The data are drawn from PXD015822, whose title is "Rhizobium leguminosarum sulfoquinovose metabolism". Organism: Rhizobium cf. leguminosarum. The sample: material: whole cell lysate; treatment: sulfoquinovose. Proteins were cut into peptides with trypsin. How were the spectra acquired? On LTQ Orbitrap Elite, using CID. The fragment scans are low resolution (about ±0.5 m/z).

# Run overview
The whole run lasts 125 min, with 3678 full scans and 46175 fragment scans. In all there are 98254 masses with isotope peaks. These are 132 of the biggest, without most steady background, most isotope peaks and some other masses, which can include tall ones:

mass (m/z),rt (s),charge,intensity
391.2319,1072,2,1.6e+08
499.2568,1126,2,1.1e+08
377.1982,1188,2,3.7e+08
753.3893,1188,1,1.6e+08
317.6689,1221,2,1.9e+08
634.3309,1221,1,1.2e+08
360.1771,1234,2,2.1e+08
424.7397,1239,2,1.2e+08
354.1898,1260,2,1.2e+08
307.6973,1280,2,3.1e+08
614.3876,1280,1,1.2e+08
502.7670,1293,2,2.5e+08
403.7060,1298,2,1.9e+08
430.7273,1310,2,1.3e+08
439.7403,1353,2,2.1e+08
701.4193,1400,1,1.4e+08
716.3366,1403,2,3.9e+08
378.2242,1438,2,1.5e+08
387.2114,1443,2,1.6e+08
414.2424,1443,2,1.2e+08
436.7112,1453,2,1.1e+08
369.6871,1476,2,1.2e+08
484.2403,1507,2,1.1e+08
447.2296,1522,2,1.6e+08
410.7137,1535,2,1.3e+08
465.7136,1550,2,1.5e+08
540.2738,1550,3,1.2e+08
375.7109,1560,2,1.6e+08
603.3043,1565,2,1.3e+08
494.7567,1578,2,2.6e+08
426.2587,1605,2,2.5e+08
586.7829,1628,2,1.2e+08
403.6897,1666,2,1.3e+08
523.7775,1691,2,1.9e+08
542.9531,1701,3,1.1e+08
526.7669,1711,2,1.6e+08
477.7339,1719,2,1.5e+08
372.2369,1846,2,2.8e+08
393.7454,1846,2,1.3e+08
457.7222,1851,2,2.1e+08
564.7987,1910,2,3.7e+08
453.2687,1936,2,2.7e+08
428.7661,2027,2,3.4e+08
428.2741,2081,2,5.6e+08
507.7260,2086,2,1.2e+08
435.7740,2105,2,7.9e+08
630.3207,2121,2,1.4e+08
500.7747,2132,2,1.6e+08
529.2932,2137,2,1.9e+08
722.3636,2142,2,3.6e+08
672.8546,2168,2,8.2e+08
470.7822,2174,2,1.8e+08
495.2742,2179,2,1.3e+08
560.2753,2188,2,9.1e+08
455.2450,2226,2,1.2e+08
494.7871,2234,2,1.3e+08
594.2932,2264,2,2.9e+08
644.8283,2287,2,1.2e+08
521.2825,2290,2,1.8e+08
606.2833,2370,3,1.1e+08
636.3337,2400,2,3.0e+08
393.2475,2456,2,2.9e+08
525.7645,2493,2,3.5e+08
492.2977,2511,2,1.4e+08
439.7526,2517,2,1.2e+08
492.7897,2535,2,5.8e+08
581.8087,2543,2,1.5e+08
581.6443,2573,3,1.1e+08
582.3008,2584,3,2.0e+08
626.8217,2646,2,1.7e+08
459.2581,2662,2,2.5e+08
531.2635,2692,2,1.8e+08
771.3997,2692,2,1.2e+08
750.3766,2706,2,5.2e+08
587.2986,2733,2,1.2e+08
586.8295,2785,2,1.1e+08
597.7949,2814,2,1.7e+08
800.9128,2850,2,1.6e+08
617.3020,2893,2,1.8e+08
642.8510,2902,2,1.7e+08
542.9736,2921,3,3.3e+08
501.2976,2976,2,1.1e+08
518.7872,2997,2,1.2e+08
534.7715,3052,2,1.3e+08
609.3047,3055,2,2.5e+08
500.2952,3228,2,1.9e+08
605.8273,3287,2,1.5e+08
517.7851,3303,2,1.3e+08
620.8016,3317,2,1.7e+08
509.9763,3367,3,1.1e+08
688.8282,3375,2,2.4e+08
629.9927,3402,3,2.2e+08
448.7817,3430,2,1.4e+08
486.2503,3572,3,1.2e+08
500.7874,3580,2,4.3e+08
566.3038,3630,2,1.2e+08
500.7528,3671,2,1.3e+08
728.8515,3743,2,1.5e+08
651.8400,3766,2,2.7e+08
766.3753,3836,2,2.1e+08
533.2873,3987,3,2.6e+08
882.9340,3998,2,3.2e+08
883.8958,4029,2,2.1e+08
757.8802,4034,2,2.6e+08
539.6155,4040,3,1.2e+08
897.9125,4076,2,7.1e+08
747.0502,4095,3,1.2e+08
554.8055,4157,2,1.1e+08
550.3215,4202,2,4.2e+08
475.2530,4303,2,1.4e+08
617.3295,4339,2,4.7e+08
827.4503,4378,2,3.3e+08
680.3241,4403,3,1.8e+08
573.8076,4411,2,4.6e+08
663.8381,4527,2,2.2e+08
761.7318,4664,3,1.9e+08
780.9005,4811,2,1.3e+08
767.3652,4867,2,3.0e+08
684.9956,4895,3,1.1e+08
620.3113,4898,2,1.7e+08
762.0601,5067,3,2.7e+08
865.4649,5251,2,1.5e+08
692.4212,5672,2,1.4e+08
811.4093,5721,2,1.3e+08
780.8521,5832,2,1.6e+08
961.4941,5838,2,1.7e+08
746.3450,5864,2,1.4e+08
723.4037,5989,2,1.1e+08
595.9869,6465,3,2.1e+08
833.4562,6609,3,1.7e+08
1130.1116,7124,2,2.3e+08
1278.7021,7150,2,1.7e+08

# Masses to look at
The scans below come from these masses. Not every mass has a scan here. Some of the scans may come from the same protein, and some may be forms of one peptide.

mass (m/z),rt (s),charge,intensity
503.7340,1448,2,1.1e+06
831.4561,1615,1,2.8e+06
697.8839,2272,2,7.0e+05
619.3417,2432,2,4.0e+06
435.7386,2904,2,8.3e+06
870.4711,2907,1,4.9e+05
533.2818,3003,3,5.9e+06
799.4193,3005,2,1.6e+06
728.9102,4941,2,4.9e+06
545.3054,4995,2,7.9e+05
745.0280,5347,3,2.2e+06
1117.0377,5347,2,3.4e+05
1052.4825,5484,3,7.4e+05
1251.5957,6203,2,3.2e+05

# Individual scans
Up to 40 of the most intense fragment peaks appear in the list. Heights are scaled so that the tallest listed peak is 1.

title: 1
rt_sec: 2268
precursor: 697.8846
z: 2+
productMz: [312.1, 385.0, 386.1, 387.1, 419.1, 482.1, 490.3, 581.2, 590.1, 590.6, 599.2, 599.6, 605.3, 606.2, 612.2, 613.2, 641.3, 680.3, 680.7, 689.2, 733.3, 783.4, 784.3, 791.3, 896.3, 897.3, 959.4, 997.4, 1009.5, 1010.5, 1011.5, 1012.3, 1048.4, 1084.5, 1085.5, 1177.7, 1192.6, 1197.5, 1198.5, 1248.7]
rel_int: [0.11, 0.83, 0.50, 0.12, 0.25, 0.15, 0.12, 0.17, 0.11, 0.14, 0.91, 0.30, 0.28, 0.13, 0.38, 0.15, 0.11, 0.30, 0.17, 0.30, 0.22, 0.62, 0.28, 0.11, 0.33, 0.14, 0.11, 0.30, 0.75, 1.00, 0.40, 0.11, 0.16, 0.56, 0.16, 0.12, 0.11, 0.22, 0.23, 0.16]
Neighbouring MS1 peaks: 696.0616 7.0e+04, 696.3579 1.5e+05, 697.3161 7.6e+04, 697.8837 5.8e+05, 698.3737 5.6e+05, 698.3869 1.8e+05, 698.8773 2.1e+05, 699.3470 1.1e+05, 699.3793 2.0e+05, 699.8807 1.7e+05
Identified fragments: 612.2 -> y6 | 1010.5 -> y10 | 385.0 -> b3 | 783.4 -> b7 | 1009.5 -> b9 | 1177.7 -> b11 | 1248.7 -> b12 | 613.2 -> y6+i | 784.3 -> b7+i | 1011.5 -> y10+i
Suggested sequence: RLN(+0.98)GELVPEPAAK
Match probability: 75%
Alternatives: other (25%)

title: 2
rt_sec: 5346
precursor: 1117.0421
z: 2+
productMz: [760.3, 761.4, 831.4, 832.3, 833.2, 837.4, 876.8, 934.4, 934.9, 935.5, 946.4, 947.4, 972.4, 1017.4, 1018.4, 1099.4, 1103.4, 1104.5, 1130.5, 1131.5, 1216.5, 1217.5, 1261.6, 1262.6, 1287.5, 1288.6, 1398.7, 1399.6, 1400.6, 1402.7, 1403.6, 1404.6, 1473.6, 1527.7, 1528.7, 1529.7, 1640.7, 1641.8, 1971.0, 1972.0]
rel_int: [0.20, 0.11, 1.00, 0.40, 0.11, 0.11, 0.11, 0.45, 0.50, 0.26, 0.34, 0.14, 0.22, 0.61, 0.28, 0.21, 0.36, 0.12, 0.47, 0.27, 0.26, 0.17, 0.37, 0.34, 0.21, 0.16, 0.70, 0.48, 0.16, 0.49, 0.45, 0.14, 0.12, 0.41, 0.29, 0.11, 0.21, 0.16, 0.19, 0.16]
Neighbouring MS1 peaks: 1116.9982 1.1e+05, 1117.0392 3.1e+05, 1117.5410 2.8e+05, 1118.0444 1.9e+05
Identified fragments: 760.3 -> y7 | 831.4 -> y8 | 946.4 -> y9 | 1017.4 -> y10 | 1130.5 -> y11 | 1261.6 -> y12 | 1398.7 -> y13 | 1527.7 -> y14 | 1640.7 -> y15 | 934.9 -> y17(2+) | 972.4 -> b8 | 1103.4 -> b9 | 1216.5 -> b10 | 1287.5 -> b11 | 1402.7 -> b12 | 1473.6 -> b13 | 761.4 -> y7+i | 832.3 -> y8+i | 947.4 -> y9+i | 1018.4 -> y10+i | 1104.5 -> b9+i | 1131.5 -> y11+i | 1217.5 -> b10+i | 1262.6 -> y12+i | 1288.6 -> b11+i | 1399.6 -> y13+i | 1403.6 -> b12+i | 1528.7 -> y14+i | 1641.8 -> y15+i
Suggested sequence: YSDVQLEHMLADAGGMQLVR
Match probability: 99%

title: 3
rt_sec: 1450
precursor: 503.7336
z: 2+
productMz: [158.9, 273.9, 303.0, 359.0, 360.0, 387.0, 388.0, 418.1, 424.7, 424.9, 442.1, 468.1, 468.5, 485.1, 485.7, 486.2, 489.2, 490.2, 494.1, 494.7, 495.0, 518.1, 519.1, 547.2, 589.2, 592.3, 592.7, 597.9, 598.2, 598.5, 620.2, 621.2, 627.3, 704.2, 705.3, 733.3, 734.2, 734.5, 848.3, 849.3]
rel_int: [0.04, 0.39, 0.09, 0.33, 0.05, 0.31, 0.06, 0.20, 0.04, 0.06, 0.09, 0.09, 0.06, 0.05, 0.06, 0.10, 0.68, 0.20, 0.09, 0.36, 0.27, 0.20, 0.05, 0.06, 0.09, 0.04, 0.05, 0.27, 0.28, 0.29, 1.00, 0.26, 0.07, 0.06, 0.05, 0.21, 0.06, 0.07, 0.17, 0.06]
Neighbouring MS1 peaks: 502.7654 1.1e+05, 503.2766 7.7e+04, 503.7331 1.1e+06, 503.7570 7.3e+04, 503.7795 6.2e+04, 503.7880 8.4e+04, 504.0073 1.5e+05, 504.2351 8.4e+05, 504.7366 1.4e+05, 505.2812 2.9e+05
Identified fragments: 303.0 -> y3 | 418.1 -> y4 | 489.2 -> y5 | 620.2 -> y6 | 733.3 -> y7 | 848.3 -> y8 | 424.7 -> y8(2+) | 158.9 -> b2 | 273.9 -> b3 | 387.0 -> b4 | 518.1 -> b5 | 589.2 -> b6 | 704.2 -> b7 | 359.0 -> a4 | 494.7 -> parent-H2O(2+) | 388.0 -> b4+i | 490.2 -> y5+i | 519.1 -> b5+i | 621.2 -> y6+i | 734.2 -> y7+i | 849.3 -> y8+i
Suggested sequence: TGDIMADGAR
Match probability: 99%

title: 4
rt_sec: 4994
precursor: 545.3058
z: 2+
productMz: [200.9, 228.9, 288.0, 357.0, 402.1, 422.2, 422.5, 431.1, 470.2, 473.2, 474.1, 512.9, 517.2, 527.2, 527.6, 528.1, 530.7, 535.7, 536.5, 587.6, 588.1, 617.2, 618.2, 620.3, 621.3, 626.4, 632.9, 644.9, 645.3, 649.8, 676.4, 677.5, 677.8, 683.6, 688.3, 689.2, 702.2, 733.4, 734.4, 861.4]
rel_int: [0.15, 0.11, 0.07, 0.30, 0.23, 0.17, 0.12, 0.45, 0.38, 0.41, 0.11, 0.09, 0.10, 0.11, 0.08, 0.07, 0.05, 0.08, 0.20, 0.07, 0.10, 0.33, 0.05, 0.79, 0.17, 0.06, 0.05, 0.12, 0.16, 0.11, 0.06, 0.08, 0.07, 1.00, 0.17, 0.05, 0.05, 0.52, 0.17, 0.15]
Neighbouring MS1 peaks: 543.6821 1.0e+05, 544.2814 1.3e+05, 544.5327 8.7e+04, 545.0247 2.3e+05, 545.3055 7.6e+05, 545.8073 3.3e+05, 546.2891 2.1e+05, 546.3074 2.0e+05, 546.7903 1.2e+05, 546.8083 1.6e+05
Identified fragments: 288.0 -> y2 | 402.1 -> y3 | 473.2 -> y4 | 620.3 -> y5 | 733.4 -> y6 | 861.4 -> y7 | 431.1 -> y7(2+) | 228.9 -> b2 | 357.0 -> b3 | 470.2 -> b4 | 617.2 -> b5 | 688.3 -> b6 | 200.9 -> a2 | 536.5 -> parent-H2O(2+) | 474.1 -> y4+i | 618.2 -> b5+i | 621.3 -> y5+i | 689.2 -> b6+i | 734.4 -> y6+i
Suggested sequence: DLQLFANLR
Match probability: 99%

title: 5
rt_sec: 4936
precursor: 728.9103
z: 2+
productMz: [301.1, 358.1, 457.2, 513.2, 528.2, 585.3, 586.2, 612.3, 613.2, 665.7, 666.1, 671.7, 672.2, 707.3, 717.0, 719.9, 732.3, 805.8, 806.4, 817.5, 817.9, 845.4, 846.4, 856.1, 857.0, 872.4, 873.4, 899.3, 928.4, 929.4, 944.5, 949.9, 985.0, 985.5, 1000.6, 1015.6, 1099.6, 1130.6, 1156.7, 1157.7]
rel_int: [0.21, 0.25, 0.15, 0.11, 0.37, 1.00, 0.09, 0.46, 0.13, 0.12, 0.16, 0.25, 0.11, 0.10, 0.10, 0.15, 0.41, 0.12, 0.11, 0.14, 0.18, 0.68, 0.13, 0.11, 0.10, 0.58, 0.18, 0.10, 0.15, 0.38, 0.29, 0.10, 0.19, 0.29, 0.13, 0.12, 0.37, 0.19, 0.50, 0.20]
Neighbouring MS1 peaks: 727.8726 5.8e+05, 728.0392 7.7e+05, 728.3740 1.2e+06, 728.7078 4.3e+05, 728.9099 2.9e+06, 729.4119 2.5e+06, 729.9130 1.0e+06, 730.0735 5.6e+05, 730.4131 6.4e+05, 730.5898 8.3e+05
Identified fragments: 301.1 -> y3 | 358.1 -> y4 | 457.2 -> y5 | 528.2 -> y6 | 585.3 -> y7 | 732.3 -> y8 | 845.4 -> y9 | 944.5 -> y10 | 1015.6 -> y11 | 1130.6 -> y12 | 513.2 -> b6 | 612.3 -> b7 | 872.4 -> b9 | 929.4 -> b10 | 1000.6 -> b11 | 1099.6 -> b12 | 1156.7 -> b13 | 707.3 -> b8-H2O | 719.9 -> parent-H2O(2+) | 586.2 -> y7+i | 613.2 -> b7+i | 846.4 -> y9+i | 873.4 -> b9+i | 1157.7 -> b13+i
Suggested sequence: ALAADAVLFGAVGGPK
Match probability: 99%

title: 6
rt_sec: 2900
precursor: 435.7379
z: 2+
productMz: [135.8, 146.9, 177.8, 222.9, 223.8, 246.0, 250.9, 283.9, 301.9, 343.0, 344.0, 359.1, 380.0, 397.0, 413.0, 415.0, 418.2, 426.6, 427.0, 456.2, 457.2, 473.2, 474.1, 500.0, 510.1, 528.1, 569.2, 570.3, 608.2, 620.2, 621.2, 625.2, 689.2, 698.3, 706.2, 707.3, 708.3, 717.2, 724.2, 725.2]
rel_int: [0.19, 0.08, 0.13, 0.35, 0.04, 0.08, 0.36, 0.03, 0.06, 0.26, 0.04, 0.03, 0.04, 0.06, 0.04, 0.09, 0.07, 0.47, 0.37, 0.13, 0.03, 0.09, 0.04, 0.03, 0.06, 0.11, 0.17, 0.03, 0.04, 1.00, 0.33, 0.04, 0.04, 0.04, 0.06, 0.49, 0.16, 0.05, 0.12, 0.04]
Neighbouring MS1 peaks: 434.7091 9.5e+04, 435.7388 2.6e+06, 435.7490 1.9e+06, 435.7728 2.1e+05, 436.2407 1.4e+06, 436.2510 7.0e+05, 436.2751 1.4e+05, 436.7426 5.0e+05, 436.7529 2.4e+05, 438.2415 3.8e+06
Identified fragments: 146.9 -> y1 | 246.0 -> y2 | 359.1 -> y3 | 473.2 -> y4 | 620.2 -> y5 | 707.3 -> y6 | 250.9 -> b2 | 625.2 -> b5 | 724.2 -> b6 | 456.2 -> y4-NH3 | 689.2 -> y6-H2O | 380.0 -> b3-H2O | 608.2 -> b5-NH3 | 706.2 -> b6-H2O | 222.9 -> a2 | 426.6 -> parent-H2O(2+) | 457.2 -> y4-NH3+i | 474.1 -> y4+i | 621.2 -> y5+i | 708.3 -> y6+i | 725.2 -> b6+i
Suggested sequence: YSFNLVK
Match probability: 99%

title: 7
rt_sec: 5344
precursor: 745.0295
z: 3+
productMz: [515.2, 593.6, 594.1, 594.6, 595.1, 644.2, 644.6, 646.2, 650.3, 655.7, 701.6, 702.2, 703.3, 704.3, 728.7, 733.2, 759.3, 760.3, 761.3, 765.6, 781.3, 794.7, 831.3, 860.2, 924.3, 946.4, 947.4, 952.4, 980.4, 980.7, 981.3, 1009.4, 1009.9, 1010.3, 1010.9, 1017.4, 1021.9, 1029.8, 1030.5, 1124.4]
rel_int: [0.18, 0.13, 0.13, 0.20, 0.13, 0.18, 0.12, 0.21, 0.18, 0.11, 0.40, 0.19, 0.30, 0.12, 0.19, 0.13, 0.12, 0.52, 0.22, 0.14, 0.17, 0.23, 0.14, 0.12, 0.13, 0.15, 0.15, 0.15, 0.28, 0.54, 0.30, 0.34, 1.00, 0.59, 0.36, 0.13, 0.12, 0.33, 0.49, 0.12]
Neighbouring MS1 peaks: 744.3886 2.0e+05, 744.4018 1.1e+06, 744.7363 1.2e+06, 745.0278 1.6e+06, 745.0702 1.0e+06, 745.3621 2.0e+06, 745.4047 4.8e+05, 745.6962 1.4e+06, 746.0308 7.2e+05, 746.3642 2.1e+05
The same neutral mass as scan 2, in a different charge state and at about the same time. Recurring here: that scan's y7, y8, y9 and y10.
Identified fragments: 515.2 -> y4 | 646.2 -> y5 | 703.3 -> y6 | 760.3 -> y7 | 831.3 -> y8 | 946.4 -> y9 | 1017.4 -> y10 | 644.2 -> b11(2+) | 701.6 -> b12(2+) | 765.6 -> b14(2+) | 980.7 -> b18(2+) | 1029.8 -> b19(2+) | 704.3 -> y6+i | 761.3 -> y7+i
Suggested sequence: YSDVQLEHMLADAGGMQLVR
Match probability: 99%

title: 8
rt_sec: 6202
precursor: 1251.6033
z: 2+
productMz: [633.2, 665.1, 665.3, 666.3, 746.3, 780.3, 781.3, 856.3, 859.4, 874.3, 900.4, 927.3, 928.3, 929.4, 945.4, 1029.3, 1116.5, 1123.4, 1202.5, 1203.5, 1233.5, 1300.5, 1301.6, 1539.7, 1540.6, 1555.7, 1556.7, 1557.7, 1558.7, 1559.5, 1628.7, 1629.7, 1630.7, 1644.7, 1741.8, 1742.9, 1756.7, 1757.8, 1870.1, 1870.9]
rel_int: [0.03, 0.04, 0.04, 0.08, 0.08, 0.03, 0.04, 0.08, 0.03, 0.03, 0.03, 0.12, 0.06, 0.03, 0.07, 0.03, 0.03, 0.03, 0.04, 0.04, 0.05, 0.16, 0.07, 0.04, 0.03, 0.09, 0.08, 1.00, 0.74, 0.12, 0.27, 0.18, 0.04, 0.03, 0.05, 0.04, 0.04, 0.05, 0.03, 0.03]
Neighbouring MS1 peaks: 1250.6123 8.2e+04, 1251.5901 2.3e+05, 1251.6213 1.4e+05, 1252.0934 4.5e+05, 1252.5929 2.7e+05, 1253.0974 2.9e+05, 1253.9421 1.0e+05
Identified fragments: 633.2 -> y6 | 746.3 -> y7 | 859.4 -> y8 | 1116.5 -> y11 | 1203.5 -> y12 | 1300.5 -> y13 | 1557.7 -> y15 | 1628.7 -> y16 | 1741.8 -> y17 | 874.3 -> b7 | 945.4 -> b8 | 1202.5 -> b10 | 1756.7 -> b16 | 1539.7 -> y15-H2O | 1870.9 -> y18-H2O | 856.3 -> b7-H2O | 927.3 -> b8-H2O | 1301.6 -> y13+i | 1558.7 -> y15+i | 1629.7 -> y16+i | 1742.9 -> y17+i | 1757.8 -> b16+i
Suggested sequence: TYDFSFLAPC(+57.02)PSSGLIINGEADK
Match probability: 90%

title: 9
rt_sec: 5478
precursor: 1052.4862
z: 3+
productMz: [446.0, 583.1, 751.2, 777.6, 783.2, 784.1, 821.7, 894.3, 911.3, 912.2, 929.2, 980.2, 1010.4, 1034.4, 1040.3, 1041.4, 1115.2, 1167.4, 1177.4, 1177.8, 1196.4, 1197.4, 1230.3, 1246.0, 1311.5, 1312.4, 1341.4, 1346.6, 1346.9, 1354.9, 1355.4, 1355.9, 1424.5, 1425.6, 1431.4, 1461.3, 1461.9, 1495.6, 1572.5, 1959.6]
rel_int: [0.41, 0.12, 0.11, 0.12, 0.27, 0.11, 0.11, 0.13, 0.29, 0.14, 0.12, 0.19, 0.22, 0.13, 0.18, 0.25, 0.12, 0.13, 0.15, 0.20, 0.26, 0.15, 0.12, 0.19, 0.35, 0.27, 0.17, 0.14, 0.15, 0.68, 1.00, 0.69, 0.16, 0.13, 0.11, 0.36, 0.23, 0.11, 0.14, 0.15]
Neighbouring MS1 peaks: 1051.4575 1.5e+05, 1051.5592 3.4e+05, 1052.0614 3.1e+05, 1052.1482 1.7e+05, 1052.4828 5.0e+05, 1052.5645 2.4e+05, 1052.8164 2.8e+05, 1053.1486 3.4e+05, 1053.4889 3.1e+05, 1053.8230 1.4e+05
Identified fragments: 446.0 -> y4 | 583.1 -> y5 | 783.2 -> y7 | 911.3 -> y8 | 1010.4 -> y9 | 1196.4 -> y10 | 1311.5 -> y11 | 1424.5 -> y12 | 1495.6 -> y13 | 1246.0 -> y24(2+) | 929.2 -> b9 | 1115.2 -> b11 | 751.2 -> b15(2+) | 1572.5 -> b16 | 1230.3 -> b24(2+) | 1355.4 -> b26(2+) | 1461.3 -> b28(2+) | 894.3 -> y8-NH3 | 777.6 -> b16-H2O(2+) | 821.7 -> b17-NH3(2+) or b17-H2O(2+) | 980.2 -> b20(2+) or y28(3+) | 1177.4 -> y23(2+) or b23-H2O(2+) | 1346.6 -> b26-NH3(2+) or b26-H2O(2+) | 1197.4 -> y10+i | 1312.4 -> y11+i | 1425.6 -> y12+i
Suggested sequence: SQGEFDHGAGELSDAASALDWVQSLHPDSK isolated at M+1
Match probability: 99%

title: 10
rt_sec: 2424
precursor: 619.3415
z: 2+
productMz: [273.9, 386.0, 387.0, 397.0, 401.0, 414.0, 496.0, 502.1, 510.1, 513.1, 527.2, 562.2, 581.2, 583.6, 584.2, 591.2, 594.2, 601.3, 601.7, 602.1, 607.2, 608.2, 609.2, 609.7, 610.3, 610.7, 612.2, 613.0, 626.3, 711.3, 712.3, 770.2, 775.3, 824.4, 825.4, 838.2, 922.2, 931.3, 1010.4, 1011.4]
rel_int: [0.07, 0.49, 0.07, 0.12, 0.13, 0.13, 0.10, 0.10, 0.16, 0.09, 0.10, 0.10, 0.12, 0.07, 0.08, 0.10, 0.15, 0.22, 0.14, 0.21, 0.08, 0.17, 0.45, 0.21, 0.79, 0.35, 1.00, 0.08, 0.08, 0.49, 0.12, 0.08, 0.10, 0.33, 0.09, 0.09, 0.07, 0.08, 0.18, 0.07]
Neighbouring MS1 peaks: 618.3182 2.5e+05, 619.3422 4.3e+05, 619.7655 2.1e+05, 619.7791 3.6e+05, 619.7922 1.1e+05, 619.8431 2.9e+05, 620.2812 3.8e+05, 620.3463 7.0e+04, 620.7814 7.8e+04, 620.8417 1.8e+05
Identified fragments: 386.0 -> y4 | 612.2 -> y6 | 711.3 -> y7 | 824.4 -> y8 | 1010.4 -> y10 | 414.0 -> b4 | 527.2 -> b5 | 626.3 -> b6 | 594.2 -> y6-H2O | 397.0 -> b4-NH3 | 510.1 -> b5-NH3 | 608.2 -> b6-H2O | 609.2 -> b6-NH3 | 931.3 -> b9-H2O | 610.3 -> parent-H2O(2+) | 387.0 -> y4+i | 613.0 -> y6+i | 712.3 -> y7+i | 825.4 -> y8+i | 1011.4 -> y10+i
Suggested sequence: LNGELVPEPAAK
Match probability: 90%

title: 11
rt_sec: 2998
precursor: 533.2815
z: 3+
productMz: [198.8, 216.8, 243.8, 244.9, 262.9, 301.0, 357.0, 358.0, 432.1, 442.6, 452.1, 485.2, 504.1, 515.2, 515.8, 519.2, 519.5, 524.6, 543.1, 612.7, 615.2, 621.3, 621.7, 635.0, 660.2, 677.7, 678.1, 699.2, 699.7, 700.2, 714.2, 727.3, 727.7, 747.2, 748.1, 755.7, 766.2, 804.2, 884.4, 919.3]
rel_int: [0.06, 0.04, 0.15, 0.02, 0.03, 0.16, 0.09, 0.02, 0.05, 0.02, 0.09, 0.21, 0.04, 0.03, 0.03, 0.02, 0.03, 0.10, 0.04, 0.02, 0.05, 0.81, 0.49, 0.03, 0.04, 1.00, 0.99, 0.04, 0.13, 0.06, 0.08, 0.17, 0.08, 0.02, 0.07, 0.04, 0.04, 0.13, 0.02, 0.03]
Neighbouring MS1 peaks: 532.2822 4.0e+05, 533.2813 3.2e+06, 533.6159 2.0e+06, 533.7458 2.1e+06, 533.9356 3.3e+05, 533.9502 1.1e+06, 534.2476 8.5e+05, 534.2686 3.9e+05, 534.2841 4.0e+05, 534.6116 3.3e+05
Identified fragments: 615.2 -> y5 | 714.2 -> y6 | 621.3 -> y10(2+) | 677.7 -> y11(2+) | 452.1 -> y11(3+) | 727.3 -> y12(2+) | 485.2 -> y12(3+) | 755.7 -> y13(2+) | 243.8 -> b3 | 357.0 -> b4 | 543.1 -> b5 | 884.4 -> b8 | 442.6 -> b8(2+) | 519.2 -> y9-H2O(2+) | 515.2 -> a5 | 358.0 -> b4+i
Suggested sequence: SGVLWNQVVTETHK
Match probability: 99%

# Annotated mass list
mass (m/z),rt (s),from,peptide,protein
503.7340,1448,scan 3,TGDIMADGAR,leuB
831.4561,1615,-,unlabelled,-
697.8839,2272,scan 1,RLN(+0.98)GELVPEPAAK (uncertain),"Alpha/beta fold hydrolase (A0A154ICK3), if the peptide is right"
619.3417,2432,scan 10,LNGELVPEPAAK,Alpha/beta fold hydrolase (A0A154ICK3)
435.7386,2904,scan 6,YSFNLVK,leuB
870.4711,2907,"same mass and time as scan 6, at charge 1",YSFNLVK,leuB
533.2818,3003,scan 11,SGVLWNQVVTETHK,leuB
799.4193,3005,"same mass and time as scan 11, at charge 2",SGVLWNQVVTETHK,leuB
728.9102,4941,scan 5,ALAADAVLFGAVGGPK,leuB
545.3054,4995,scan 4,DLQLFANLR,leuB
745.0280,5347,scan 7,YSDVQLEHMLADAGGMQLVR,leuB
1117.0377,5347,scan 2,YSDVQLEHMLADAGGMQLVR,leuB
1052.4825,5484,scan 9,SQGEFDHGAGELSDAASALDWVQSLHPDSK isolated at M+1,Alpha/beta fold hydrolase (A0A154ICK3)
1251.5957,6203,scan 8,TYDFSFLAPC(+57.02)PSSGLIINGEADK,Alpha/beta fold hydrolase (A0A154ICK3)

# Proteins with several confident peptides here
- Scans 2, 3, 4, 5, 6, 7 and 11: 6 peptides of 3-isopropylmalate dehydrogenase (leuB, A0A179BKG1, Rhizobium leguminosarum). These scans cover residues 64-79, 99-107, 199-212, 215-234, 316-322 and 341-350 of its 370 residues.
- Scans 8, 9 and 10: 3 peptides of Alpha/beta fold hydrolase (A4A59_30490, A0A154ICK3, Rhizobium leguminosarum). These scans cover residues 71-100, 136-158 and 211-222 of its 225 residues. Scan 1 may belong here too.